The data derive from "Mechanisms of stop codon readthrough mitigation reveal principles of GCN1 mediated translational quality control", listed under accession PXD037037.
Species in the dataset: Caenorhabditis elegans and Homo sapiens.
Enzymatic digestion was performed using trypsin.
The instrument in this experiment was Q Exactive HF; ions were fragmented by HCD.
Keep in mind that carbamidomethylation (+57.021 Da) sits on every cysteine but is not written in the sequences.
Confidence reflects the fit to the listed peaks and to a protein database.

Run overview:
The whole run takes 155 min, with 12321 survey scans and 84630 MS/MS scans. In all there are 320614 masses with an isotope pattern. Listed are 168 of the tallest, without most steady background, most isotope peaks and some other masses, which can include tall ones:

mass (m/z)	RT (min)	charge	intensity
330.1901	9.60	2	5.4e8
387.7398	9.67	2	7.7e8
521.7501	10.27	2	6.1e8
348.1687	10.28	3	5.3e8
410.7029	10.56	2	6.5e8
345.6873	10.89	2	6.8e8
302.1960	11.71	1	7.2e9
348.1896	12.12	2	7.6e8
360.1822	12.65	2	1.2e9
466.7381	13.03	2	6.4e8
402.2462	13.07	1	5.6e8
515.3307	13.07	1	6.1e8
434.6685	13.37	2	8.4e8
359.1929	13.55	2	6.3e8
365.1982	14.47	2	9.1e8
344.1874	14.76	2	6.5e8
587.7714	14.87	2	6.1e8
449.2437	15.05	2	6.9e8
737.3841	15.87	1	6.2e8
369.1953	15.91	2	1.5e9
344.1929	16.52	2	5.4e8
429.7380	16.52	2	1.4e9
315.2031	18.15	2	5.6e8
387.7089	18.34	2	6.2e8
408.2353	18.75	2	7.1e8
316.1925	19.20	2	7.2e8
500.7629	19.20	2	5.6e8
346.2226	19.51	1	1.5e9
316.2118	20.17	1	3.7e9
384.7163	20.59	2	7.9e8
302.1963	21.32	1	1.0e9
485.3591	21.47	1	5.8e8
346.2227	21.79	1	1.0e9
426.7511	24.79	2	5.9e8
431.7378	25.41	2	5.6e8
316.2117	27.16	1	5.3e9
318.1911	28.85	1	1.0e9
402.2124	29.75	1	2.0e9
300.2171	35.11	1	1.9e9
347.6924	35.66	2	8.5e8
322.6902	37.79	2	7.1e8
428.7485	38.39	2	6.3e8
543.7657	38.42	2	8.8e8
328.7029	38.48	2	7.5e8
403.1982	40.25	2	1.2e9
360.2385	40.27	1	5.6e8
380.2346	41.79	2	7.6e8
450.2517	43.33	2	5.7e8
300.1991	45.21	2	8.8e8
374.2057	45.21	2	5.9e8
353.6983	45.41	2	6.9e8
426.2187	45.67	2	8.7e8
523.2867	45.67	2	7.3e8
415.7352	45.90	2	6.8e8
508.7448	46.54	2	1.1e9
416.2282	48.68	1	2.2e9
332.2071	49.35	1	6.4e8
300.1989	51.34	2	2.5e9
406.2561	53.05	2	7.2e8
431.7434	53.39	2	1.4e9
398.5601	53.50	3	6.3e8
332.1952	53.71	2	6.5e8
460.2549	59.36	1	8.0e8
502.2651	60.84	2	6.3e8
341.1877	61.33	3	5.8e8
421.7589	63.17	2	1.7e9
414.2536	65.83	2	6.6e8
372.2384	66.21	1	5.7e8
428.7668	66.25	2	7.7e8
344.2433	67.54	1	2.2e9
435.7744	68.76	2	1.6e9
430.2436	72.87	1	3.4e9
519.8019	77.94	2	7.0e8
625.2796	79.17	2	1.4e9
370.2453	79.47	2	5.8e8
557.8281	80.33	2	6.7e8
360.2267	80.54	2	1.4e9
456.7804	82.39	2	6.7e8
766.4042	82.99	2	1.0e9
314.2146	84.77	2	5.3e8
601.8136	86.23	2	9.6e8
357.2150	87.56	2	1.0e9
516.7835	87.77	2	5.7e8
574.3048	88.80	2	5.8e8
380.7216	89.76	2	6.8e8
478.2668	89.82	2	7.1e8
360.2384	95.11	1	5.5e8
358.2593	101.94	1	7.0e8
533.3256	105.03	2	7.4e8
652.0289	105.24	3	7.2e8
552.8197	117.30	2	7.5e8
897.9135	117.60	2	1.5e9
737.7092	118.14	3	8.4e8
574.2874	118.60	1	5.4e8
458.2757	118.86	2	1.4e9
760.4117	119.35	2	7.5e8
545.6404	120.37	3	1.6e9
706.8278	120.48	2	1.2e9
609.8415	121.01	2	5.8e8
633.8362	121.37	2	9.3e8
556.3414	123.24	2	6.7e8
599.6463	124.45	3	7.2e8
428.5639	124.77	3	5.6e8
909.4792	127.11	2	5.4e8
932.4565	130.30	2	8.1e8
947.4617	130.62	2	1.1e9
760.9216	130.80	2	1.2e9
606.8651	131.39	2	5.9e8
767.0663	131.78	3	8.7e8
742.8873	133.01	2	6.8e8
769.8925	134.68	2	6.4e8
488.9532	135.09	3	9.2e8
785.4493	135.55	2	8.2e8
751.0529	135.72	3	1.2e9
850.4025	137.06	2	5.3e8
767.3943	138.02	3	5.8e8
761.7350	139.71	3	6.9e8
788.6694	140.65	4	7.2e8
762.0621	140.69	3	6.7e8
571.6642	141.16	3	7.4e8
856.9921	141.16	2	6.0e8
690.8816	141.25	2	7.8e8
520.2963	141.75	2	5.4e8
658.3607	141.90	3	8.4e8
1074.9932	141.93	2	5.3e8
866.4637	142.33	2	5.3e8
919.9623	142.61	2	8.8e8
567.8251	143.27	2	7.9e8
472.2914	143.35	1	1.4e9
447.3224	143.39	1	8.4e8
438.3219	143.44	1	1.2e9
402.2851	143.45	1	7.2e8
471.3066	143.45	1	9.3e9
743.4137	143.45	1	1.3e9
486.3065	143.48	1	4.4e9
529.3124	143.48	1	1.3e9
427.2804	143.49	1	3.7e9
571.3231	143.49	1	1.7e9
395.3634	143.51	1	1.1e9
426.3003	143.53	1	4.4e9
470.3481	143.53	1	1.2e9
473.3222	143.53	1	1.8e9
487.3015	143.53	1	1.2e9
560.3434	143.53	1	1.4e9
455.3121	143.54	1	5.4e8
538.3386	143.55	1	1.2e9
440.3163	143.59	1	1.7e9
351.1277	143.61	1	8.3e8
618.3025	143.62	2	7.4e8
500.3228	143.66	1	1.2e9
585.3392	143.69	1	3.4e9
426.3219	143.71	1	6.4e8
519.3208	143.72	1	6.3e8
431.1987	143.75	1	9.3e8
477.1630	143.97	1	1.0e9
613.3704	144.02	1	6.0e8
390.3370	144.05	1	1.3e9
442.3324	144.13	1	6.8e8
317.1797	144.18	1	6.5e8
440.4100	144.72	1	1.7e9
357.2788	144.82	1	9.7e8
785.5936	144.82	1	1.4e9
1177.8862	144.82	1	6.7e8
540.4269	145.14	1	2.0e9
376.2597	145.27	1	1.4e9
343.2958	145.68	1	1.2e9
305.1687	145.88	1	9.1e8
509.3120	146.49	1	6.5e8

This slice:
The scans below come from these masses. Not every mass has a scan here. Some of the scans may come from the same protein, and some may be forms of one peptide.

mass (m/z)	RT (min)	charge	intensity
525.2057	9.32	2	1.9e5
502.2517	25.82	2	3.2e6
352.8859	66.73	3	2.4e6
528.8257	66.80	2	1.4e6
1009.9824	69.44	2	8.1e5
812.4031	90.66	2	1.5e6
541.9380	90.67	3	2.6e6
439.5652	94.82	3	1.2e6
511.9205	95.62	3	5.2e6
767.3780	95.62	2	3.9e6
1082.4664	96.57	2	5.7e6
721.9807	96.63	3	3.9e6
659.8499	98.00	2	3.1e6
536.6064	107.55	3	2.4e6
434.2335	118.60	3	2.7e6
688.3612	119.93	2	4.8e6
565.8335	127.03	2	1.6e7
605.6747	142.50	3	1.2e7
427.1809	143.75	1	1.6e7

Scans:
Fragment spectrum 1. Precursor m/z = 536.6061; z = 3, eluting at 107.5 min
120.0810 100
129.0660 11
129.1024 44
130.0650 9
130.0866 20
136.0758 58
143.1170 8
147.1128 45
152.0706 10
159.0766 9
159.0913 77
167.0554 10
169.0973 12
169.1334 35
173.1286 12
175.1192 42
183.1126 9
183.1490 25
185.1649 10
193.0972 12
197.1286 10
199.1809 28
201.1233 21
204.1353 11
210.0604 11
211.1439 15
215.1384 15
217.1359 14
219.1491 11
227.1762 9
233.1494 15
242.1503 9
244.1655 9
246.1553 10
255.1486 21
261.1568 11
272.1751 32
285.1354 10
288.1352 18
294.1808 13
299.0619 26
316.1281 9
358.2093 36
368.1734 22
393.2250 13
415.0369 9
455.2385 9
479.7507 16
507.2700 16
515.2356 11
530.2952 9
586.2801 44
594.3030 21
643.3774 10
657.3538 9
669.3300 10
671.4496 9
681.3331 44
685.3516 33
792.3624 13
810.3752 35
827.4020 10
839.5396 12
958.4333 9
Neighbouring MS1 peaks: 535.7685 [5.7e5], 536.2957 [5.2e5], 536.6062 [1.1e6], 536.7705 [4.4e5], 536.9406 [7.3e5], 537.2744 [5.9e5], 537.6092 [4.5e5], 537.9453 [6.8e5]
Leading candidate: VMHFAVIESSNFAR (confident)
Protein: Chromatin target of PRMT1 protein C-terminal domain-containing protein (aly-2, O62183)
Assigned peaks: 120.0810 -> immonium F; 175.1192 -> y1; 246.1553 -> y2; 368.1734 -> b3; 393.2250 -> y3; 455.2385 -> b8-H2O²⁺; 507.2700 -> y4; 515.2356 -> b4; 586.2801 -> b5; 594.3030 -> y5; 657.3538 -> a6; 681.3331 -> y6; 685.3516 -> b6; 792.3624 -> y7-H2O; 810.3752 -> y7

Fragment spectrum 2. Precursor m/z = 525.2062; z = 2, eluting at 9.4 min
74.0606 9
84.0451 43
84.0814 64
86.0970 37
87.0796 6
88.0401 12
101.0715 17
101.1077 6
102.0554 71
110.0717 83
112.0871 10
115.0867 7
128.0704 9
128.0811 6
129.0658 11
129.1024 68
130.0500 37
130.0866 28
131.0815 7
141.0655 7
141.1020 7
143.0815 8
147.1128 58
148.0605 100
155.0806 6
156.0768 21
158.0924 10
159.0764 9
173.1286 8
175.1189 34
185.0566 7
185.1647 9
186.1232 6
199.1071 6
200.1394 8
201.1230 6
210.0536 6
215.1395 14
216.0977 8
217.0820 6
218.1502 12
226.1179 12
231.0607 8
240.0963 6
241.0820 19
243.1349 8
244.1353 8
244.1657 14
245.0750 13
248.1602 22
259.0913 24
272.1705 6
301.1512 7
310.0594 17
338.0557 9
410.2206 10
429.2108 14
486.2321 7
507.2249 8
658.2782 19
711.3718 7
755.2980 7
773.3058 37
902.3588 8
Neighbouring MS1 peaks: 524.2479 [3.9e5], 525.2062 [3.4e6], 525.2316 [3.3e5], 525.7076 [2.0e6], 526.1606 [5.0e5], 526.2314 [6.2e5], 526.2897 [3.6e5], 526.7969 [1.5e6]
Leading candidate: KGDGAGGDDEE (confident)
Protein: Small ribosomal subunit protein uS4 (rps-9, Q20228)
Assigned peaks: 84.0451 -> immonium E-H2O; 84.0814 -> immonium K-NH3; 88.0401 -> immonium D; 101.1077 -> a1; 102.0554 -> immonium E; 130.0500 -> y1-H2O; 148.0605 -> y1; 186.1232 -> b2; 259.0913 -> y2-H2O; 301.1512 -> b3; 429.2108 -> b5; 486.2321 -> b6; 658.2782 -> b8; 755.2980 -> b9-H2O; 773.3058 -> b9; 902.3588 -> b10

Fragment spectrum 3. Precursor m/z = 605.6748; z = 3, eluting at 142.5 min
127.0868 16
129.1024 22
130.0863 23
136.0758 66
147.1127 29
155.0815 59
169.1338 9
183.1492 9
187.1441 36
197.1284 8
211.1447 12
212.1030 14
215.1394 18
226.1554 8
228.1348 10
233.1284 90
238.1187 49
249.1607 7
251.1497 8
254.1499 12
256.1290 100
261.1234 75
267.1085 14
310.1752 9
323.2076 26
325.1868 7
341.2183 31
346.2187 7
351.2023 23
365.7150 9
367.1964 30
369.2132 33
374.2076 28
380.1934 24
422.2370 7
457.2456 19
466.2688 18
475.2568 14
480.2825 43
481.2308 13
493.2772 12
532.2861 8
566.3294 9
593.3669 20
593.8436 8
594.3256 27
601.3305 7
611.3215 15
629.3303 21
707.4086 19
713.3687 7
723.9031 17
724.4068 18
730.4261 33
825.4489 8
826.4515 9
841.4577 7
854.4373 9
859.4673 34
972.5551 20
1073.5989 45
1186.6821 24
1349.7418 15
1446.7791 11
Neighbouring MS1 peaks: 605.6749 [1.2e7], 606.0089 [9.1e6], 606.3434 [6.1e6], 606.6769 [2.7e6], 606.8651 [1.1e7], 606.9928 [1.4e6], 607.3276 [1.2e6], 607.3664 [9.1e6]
Leading candidate: PGTLPYLTIEHILGYK (confident)
Protein: Protein kinase domain-containing protein (CELE_F52B5.2, Q20643)
Assigned peaks: 127.0868 -> a2; 129.1024 -> y1-H2O; 130.0863 -> y1-NH3; 136.0758 -> immonium Y; 147.1127 -> y1; 155.0815 -> b2; 183.1492 -> LP-CO internal; 187.1441 -> TL-CO internal; 197.1284 -> TL-H2O internal; 211.1447 -> LP internal; 215.1394 -> TL internal; 228.1348 -> a3; 233.1284 -> PY-CO internal; 238.1187 -> b3-H2O; 251.1497 -> HI internal; 256.1290 -> b3; 261.1234 -> PY internal; 267.1085 -> EH internal; 310.1752 -> y2; 341.2183 -> a4; 351.2023 -> b4-H2O; 365.7150 -> y6²⁺; 367.1964 -> y3; 369.2132 -> b4; 374.2076 -> LPY internal; 380.1934 -> IEH internal; 466.2688 -> b5; 475.2568 -> TLPY internal; 480.2825 -> y4; 493.2772 -> IEHI internal; 593.3669 -> y5; 593.8436 -> y10²⁺; 601.3305 -> a6; 611.3215 -> b6-H2O; 629.3303 -> b6; 723.9031 -> y12²⁺; 724.4068 -> b7-H2O; 730.4261 -> y6; 825.4489 -> b8-H2O; 841.4577 -> y7-H2O; 859.4673 -> y7; 972.5551 -> y8; 1073.5989 -> y9; 1186.6821 -> y10; 1349.7418 -> y11

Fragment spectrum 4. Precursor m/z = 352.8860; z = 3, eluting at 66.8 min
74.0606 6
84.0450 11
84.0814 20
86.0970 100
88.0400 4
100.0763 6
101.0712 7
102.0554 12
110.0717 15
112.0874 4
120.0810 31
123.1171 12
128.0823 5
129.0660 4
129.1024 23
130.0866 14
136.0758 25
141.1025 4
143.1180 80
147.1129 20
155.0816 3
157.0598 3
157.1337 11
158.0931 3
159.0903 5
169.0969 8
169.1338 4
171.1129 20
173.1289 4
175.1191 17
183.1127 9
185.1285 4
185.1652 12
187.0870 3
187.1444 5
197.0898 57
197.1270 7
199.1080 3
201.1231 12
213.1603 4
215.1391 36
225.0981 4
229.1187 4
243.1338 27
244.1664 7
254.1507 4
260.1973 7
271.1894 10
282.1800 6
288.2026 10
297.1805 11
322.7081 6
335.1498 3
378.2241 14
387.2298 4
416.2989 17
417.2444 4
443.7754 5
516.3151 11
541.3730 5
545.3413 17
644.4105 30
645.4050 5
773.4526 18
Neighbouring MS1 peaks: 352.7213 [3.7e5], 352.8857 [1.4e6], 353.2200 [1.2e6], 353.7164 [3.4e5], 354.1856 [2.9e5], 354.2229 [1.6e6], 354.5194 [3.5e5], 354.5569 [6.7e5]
Leading candidate: AVLEVELRK (confident)
Protein: Ubiquitin fusion degradation protein 1 homolog (ufd-1, Q19584)
Assigned peaks: 74.0606 -> y1²⁺; 84.0450 -> immonium E-H2O; 84.0814 -> immonium K-NH3; 86.0970 -> immonium L/I; 102.0554 -> immonium E; 112.0874 -> immonium R-NH3; 129.1024 -> y1-H2O; 130.0866 -> y1-NH3; 143.1180 -> a2; 147.1129 -> y1; 171.1129 -> b2; 185.1652 -> VL-CO internal; 201.1231 -> EV-CO internal; 213.1603 -> VL internal; 215.1391 -> LE-CO internal; 229.1187 -> EV internal; 243.1338 -> LE internal; 322.7081 -> y5²⁺; 378.2241 -> y6-H2O²⁺; 387.2298 -> y6²⁺; 416.2989 -> y3; 443.7754 -> y7²⁺; 545.3413 -> y4; 644.4105 -> y5; 773.4526 -> y6

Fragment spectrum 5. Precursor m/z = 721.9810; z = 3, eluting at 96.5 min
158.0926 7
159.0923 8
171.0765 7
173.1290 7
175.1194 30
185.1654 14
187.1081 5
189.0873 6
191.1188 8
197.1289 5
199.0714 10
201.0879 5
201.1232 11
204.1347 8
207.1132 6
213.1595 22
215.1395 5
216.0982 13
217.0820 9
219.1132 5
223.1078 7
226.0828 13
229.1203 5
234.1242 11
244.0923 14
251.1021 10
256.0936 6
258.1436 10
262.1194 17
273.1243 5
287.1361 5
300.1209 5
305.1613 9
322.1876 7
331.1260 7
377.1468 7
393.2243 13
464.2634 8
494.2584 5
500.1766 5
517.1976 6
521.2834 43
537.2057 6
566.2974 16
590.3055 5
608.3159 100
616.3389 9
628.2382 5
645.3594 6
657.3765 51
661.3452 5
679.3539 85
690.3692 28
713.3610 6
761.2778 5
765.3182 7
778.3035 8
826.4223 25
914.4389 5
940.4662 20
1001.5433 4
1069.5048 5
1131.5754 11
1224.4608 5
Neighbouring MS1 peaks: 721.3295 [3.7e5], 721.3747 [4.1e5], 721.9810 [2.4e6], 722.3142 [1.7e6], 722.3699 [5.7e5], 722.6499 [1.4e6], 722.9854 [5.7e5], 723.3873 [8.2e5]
Leading candidate: FNDGTQDETSENFASGAAFR (confident)
Protein: Sigma non-opioid intracellular receptor 1 (CELE_W08F4.3, O02109)
Assigned peaks: 158.0926 -> y1-NH3; 171.0765 -> TS-H2O internal; 175.1194 -> y1; 189.0873 -> TS internal; 191.1188 -> FA-CO internal; 199.0714 -> SE-H2O internal; 216.0982 -> ASG internal; 217.0820 -> SE internal; 219.1132 -> FA internal; 234.1242 -> a2; 244.0923 -> QD internal; 262.1194 -> b2; 287.1361 -> GTQ internal; 305.1613 -> y2-NH3; 322.1876 -> y2; 331.1260 -> SEN internal; 377.1468 -> b3; 393.2243 -> y3; 464.2634 -> y4; 521.2834 -> y5; 590.3055 -> y6-H2O; 608.3159 -> y6; 661.3452 -> y7-H2O; 679.3539 -> y7; 761.2778 -> b7-NH3; 778.3035 -> b7; 826.4223 -> y8; 940.4662 -> y9; 1069.5048 -> y10; 1224.4608 -> b11

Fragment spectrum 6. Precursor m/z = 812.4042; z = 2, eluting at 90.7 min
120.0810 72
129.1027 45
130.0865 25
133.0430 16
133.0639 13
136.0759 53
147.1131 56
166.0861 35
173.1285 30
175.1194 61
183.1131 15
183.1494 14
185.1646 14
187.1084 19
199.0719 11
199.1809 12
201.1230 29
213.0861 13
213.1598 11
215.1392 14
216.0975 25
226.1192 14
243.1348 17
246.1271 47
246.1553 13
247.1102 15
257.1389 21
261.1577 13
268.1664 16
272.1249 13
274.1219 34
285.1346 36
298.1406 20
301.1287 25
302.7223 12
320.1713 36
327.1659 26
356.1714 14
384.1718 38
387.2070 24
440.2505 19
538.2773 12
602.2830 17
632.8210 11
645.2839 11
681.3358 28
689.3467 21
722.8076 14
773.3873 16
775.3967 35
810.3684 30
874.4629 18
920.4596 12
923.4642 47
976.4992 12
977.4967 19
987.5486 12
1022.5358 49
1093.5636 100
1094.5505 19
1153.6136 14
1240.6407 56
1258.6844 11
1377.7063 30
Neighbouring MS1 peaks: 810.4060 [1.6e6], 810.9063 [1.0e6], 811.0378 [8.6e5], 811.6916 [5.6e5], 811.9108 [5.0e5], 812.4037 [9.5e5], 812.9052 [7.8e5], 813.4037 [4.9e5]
Relative to scan 1, this peptide measures about 16.00 Da heavier. Shared peaks include scan 1's y1, y2, y6 and y7. Moved by the same mass: scan 1's b3 to 384.1718, b5 to 602.2830.
Leading candidate: VM[+15.9949]HFAVIESSNFAR (confident)
Protein: Chromatin target of PRMT1 protein C-terminal domain-containing protein (aly-2, O62183)
Assigned peaks: 120.0810 -> immonium F; 175.1194 -> y1; 183.1131 -> b2-CH4SO; 246.1553 -> y2; 247.1102 -> b2; 320.1713 -> b3-CH4SO; 356.1714 -> a3; 384.1718 -> b3; 538.2773 -> y10-H2O²⁺; 602.2830 -> b5; 681.3358 -> y6; 689.3467 -> y12²⁺; 810.3684 -> y7; 923.4642 -> y8; 1022.5358 -> y9; 1093.5636 -> y10; 1240.6407 -> y11; 1377.7063 -> y12

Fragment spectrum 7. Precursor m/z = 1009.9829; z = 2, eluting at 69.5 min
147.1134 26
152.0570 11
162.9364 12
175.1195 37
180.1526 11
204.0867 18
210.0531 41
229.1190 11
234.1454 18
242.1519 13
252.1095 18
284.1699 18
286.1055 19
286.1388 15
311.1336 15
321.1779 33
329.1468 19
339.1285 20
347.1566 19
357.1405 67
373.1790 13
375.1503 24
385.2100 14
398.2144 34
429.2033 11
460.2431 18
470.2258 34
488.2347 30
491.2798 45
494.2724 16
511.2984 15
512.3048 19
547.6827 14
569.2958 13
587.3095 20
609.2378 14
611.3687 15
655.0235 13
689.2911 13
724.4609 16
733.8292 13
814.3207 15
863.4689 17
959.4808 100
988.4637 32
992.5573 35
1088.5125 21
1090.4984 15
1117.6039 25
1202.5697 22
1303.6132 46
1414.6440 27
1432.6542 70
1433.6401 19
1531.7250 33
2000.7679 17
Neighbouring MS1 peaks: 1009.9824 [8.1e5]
Leading candidate: ESSALVETNEPNEQGLSSK (confident)
Protein: SKA complex subunit 1 (ska-1, Q9XWS0)
Assigned peaks: 147.1134 -> y1; 229.1190 -> VE internal; 234.1454 -> y2; 286.1055 -> b3-H2O; 321.1779 -> y3; 347.1566 -> a4; 357.1405 -> b4-H2O; 375.1503 -> b4; 460.2431 -> a5; 470.2258 -> b5-H2O; 488.2347 -> b5; 491.2798 -> y5; 569.2958 -> b6-H2O; 587.3095 -> b6; 959.4808 -> y9; 1088.5125 -> y10; 1202.5697 -> y11; 1303.6132 -> y12; 1414.6440 -> y13-H2O; 1432.6542 -> y13; 1531.7250 -> y14

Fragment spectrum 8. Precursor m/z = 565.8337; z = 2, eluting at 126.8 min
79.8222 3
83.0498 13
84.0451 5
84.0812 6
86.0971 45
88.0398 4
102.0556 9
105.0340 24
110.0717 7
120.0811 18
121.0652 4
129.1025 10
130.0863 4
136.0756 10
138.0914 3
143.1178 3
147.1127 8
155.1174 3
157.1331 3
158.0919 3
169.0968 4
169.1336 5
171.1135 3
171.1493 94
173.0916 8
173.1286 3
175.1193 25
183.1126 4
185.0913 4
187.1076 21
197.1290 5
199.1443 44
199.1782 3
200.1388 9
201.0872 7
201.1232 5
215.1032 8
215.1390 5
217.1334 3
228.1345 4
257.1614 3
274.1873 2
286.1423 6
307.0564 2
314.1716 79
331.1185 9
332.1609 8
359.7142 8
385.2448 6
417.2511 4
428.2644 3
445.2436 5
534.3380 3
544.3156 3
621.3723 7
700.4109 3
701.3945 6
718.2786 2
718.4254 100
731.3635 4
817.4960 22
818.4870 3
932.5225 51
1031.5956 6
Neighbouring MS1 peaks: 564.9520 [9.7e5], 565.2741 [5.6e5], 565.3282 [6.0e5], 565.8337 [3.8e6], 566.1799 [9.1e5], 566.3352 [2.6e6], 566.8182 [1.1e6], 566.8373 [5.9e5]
Leading candidate: VVDVPSFIVR (confident)
Protein: Small ribosomal subunit protein uS4 (rps-9, Q20228)
Assigned peaks: 86.0971 -> immonium L/I; 88.0398 -> immonium D; 120.0811 -> immonium F; 158.0919 -> y1-NH3; 169.1336 -> VP-CO internal; 171.1493 -> a2; 175.1193 -> y1; 185.0913 -> PS internal; 187.1076 -> VD-CO internal; 197.1290 -> VP internal; 199.1443 -> b2; 215.1032 -> VD internal; 257.1614 -> y2-NH3; 274.1873 -> y2; 314.1716 -> b3; 332.1609 -> PSF internal; 359.7142 -> y6²⁺; 445.2436 -> PSFI internal; 534.3380 -> y4; 544.3156 -> PSFIV internal; 621.3723 -> y5; 700.4109 -> y6-H2O; 701.3945 -> y6-NH3; 718.4254 -> y6; 817.4960 -> y7; 932.5225 -> y8; 1031.5956 -> y9

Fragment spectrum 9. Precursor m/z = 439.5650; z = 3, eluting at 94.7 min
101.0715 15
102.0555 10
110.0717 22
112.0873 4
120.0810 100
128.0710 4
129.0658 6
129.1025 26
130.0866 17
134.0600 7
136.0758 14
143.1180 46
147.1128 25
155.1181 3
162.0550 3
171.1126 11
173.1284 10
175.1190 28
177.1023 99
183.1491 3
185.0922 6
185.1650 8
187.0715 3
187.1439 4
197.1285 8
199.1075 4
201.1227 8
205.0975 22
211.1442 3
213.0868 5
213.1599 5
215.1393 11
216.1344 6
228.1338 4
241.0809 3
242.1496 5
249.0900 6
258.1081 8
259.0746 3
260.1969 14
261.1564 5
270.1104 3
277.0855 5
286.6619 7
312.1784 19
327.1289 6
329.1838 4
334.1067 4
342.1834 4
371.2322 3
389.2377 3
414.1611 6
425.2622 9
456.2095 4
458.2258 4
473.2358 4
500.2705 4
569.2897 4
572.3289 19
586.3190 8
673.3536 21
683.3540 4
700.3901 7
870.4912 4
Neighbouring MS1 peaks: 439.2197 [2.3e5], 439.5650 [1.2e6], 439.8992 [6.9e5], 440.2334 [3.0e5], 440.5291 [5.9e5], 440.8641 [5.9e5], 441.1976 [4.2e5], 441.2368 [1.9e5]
Leading candidate: GLM[+15.9949]EGLQFIHR (confident)
Protein: Protein kinase domain-containing protein (CELE_F52B5.2, Q20643)
Assigned peaks: 101.0715 -> immonium Q; 102.0555 -> immonium E; 110.0717 -> immonium H; 112.0873 -> immonium R-NH3; 120.0810 -> immonium F; 143.1180 -> a2; 171.1126 -> b2; 175.1190 -> y1; 312.1784 -> y2; 334.1067 -> M[+15.9949]EG internal; 342.1834 -> y5-NH3²⁺; 425.2622 -> y3; 500.2705 -> y8²⁺; 572.3289 -> y4; 683.3540 -> y5-NH3; 700.3901 -> y5; 870.4912 -> y7

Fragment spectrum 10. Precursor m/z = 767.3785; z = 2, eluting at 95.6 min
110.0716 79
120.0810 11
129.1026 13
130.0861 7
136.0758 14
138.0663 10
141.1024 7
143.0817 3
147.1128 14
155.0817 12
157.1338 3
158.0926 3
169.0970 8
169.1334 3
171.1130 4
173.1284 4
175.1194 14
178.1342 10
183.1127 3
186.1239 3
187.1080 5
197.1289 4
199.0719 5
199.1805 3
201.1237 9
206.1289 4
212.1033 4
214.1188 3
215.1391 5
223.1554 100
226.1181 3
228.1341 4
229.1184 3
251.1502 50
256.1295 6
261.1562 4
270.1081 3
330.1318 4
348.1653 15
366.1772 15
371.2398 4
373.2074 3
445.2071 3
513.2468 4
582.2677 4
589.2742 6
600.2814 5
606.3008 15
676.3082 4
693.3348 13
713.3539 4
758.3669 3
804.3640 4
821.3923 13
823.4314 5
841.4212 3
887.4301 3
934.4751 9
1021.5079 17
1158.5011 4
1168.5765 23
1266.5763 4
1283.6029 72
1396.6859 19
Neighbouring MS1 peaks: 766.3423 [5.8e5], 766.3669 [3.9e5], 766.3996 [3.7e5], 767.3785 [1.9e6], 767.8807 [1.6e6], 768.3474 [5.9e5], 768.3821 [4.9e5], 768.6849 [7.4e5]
Leading candidate: HIDFSLQSPYGGGR (confident)
Protein: Small ribosomal subunit protein uS4 (rps-9, Q20228)
Assigned peaks: 110.0716 -> immonium H; 120.0810 -> immonium F; 136.0758 -> immonium Y; 158.0926 -> y1-NH3; 173.1284 -> SL-CO internal; 175.1194 -> y1; 183.1127 -> SL-H2O internal; 201.1237 -> SL internal; 223.1554 -> a2; 229.1184 -> ID internal; 251.1502 -> b2; 348.1653 -> b3-H2O; 366.1772 -> b3; 513.2468 -> b4; 582.2677 -> b5-H2O; 589.2742 -> y6-NH3; 600.2814 -> b5; 606.3008 -> y6; 676.3082 -> y7-NH3; 693.3348 -> y7; 758.3669 -> precursor-H2O²⁺; 804.3640 -> y8-NH3; 821.3923 -> y8; 841.4212 -> b7; 934.4751 -> y9; 1021.5079 -> y10; 1168.5765 -> y11; 1266.5763 -> y12-NH3; 1283.6029 -> y12; 1396.6859 -> y13

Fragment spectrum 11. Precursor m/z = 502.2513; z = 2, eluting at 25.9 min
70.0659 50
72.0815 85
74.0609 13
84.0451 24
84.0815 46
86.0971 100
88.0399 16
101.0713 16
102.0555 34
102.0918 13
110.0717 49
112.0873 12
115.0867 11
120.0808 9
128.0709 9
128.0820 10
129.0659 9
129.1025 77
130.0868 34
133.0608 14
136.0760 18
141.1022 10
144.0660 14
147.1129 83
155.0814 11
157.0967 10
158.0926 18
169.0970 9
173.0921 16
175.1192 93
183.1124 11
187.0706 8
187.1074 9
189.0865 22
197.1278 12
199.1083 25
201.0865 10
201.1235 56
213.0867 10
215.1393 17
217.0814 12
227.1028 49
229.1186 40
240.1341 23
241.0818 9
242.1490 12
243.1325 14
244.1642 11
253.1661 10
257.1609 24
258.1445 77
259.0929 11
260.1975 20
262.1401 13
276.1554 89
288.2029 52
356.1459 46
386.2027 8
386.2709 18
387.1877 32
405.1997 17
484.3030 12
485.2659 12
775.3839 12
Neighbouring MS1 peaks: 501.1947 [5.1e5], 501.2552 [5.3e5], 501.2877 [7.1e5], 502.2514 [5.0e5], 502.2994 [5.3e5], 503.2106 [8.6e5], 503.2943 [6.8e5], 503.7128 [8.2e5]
Leading candidate: VEEELQEK (probable)
Protein: Phorbol-ester/DAG-type domain-containing protein (citk-1, Q9XVH4)
Assigned peaks: 72.0815 -> immonium V; 84.0451 -> immonium E-H2O; 84.0815 -> immonium K-NH3; 86.0971 -> immonium L/I; 101.0713 -> immonium Q; 102.0555 -> immonium E; 129.1025 -> y1-H2O; 130.0868 -> y1-NH3; 147.1129 -> y1; 201.1235 -> a2; 229.1186 -> b2; 258.1445 -> y2-H2O; 276.1554 -> y2; 386.2027 -> y3-H2O; 387.1877 -> y3-NH3; 775.3839 -> y6

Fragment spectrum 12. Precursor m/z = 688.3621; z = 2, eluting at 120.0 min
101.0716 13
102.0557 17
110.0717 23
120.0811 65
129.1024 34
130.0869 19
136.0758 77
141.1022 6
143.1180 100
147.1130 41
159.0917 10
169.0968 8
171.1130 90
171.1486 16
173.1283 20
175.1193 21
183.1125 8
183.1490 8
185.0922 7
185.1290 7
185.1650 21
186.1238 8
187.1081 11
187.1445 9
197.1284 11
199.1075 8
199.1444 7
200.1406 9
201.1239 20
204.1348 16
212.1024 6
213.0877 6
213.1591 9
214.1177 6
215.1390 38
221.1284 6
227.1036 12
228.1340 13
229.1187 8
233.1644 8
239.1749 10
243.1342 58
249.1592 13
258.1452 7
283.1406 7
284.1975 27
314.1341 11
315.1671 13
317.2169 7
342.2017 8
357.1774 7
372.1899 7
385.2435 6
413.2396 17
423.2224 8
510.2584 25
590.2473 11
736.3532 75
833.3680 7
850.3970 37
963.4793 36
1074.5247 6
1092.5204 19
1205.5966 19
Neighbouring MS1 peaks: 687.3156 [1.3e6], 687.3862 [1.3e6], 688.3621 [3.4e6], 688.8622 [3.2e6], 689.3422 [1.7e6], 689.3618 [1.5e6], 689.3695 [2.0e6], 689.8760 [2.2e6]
Leading candidate: AVLEINPESFEK (confident)
Protein: TPR_REGION domain-containing protein (ttc-37, Q9BKR2)
Assigned peaks: 102.0557 -> immonium E; 120.0811 -> immonium F; 129.1024 -> y1-H2O; 130.0869 -> y1-NH3; 143.1180 -> a2; 147.1130 -> y1; 171.1130 -> b2; 185.1650 -> VL-CO internal; 199.1075 -> PE-CO internal; 200.1406 -> IN-CO internal; 212.1024 -> NP internal; 213.1591 -> VL internal; 215.1390 -> LE-CO internal; 227.1036 -> PE internal; 228.1340 -> IN internal; 243.1342 -> LE internal; 258.1452 -> y2-H2O; 284.1975 -> b3; 314.1341 -> PES internal; 342.2017 -> VLE internal; 357.1774 -> EIN internal; 385.2435 -> a4; 413.2396 -> b4; 423.2224 -> y3; 510.2584 -> y4; 590.2473 -> PESFE internal; 736.3532 -> y6; 833.3680 -> y7-NH3; 850.3970 -> y7; 963.4793 -> y8; 1092.5204 -> y9; 1205.5966 -> y10

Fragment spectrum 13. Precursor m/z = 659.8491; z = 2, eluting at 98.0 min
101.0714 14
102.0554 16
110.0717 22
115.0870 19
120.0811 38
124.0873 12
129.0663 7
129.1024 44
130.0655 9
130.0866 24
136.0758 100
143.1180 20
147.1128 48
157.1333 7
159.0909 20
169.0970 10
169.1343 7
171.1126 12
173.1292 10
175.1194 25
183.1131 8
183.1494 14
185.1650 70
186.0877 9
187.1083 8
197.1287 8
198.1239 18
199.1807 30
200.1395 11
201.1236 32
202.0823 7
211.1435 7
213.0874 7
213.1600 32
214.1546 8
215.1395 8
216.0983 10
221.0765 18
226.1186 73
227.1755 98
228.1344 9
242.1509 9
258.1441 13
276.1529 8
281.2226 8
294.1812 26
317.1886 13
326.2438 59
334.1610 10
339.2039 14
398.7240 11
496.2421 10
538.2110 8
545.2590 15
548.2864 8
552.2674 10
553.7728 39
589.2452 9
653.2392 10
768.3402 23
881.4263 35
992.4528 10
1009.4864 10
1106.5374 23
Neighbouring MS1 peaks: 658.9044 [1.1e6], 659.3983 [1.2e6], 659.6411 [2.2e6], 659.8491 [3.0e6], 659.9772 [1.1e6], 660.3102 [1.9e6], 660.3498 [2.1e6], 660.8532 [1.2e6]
Leading candidate: IVPQITDEEFK (confident)
Protein: SKA complex subunit 1 (ska-1, Q9XWS0)
Assigned peaks: 101.0714 -> immonium Q; 102.0554 -> immonium E; 120.0811 -> immonium F; 129.1024 -> y1-H2O; 130.0866 -> y1-NH3; 147.1128 -> y1; 185.1650 -> a2; 213.1600 -> b2; 294.1812 -> y2; 339.2039 -> PQI internal; 496.2421 -> y8-H2O²⁺; 545.2590 -> y9-NH3²⁺; 552.2674 -> y4; 553.7728 -> y9²⁺; 768.3402 -> y6; 881.4263 -> y7; 992.4528 -> y8-NH3; 1009.4864 -> y8; 1106.5374 -> y9

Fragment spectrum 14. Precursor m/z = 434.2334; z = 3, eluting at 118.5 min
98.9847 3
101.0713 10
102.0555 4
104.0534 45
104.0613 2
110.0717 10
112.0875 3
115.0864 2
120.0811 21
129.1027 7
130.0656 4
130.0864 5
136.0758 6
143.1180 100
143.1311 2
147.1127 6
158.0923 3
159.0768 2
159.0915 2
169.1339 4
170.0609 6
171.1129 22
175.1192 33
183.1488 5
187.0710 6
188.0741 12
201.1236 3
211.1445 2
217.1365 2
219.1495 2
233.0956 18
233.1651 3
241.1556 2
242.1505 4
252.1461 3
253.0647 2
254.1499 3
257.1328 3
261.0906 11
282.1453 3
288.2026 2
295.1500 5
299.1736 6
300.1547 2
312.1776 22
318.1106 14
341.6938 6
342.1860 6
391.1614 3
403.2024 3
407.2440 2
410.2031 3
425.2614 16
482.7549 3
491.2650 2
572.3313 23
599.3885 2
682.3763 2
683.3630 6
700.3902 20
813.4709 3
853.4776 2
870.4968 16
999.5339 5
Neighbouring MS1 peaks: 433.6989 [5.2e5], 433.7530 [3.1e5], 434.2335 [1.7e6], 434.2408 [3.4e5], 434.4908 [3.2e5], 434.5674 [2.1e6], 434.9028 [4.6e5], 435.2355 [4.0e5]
Relative to scan 9, this peptide measures about 15.99 Da lighter. Shared peaks include that scan's b2, y1, y2, y3, y4, y5 and y7.
Leading candidate: GLMEGLQFIHR (confident)
Protein: Protein kinase domain-containing protein (CELE_F52B5.2, Q20643)
Assigned peaks: 101.0713 -> immonium Q; 102.0555 -> immonium E; 104.0534 -> immonium M; 110.0717 -> immonium H; 112.0875 -> immonium R-NH3; 120.0811 -> immonium F; 143.1180 -> a2; 158.0923 -> y1-NH3; 159.0768 -> EG-CO internal; 171.1129 -> b2; 175.1192 -> y1; 187.0710 -> EG internal; 233.0956 -> ME-CO internal; 242.1505 -> LQ internal; 261.0906 -> ME internal; 282.1453 -> EGL-H2O internal; 295.1500 -> y2-NH3; 299.1736 -> GLQ internal; 300.1547 -> EGL internal; 312.1776 -> y2; 318.1106 -> MEG internal; 342.1860 -> y5-NH3²⁺; 407.2440 -> y6²⁺; 425.2614 -> y3; 491.2650 -> y8-H2O²⁺; 572.3313 -> y4; 683.3630 -> y5-NH3; 700.3902 -> y5; 813.4709 -> y6; 853.4776 -> y7-NH3; 870.4968 -> y7; 999.5339 -> y8

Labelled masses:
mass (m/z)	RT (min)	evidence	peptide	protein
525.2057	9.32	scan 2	KGDGAGGDDEE	rps-9
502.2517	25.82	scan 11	VEEELQEK	citk-1
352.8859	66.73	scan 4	AVLEVELRK	ufd-1
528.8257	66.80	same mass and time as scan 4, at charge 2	AVLEVELRK	ufd-1
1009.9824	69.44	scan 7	ESSALVETNEPNEQGLSSK	ska-1
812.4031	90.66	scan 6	VM[+15.9949]HFAVIESSNFAR	aly-2
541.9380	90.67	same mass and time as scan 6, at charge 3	VM[+15.9949]HFAVIESSNFAR	aly-2
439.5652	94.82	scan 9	GLM[+15.9949]EGLQFIHR	Protein kinase domain-containing protein (Q20643)
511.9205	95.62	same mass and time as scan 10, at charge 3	HIDFSLQSPYGGGR	rps-9
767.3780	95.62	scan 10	HIDFSLQSPYGGGR	rps-9
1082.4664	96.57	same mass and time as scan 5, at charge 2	FNDGTQDETSENFASGAAFR	Sigma non-opioid intracellular receptor 1 (O02109)
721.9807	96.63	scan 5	FNDGTQDETSENFASGAAFR	Sigma non-opioid intracellular receptor 1 (O02109)
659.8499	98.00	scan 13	IVPQITDEEFK	ska-1
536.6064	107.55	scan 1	VMHFAVIESSNFAR	aly-2
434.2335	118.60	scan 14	GLMEGLQFIHR	Protein kinase domain-containing protein (Q20643)
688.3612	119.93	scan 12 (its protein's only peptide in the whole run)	AVLEINPESFEK	ttc-37 (rests on one peptide)
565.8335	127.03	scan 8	VVDVPSFIVR	rps-9
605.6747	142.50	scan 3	PGTLPYLTIEHILGYK	Protein kinase domain-containing protein (Q20643)
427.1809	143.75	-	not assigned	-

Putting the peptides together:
- Scans 2, 8 and 10: 3 peptides of Small ribosomal subunit protein uS4 (rps-9, Q20228). These scans cover residues 140-149, 155-168 and 179-189 of its 189 residues.
- Scans 3, 9 and 14: 2 peptides of Protein kinase domain-containing protein (CELE_F52B5.2, Q20643). These scans cover residues 120-130 and 169-184 of its 301 residues.
- Scans 7 and 13: 2 peptides of SKA complex subunit 1 (ska-1, Q9XWS0). These scans cover residues 96-114 and 122-132 of its 243 residues.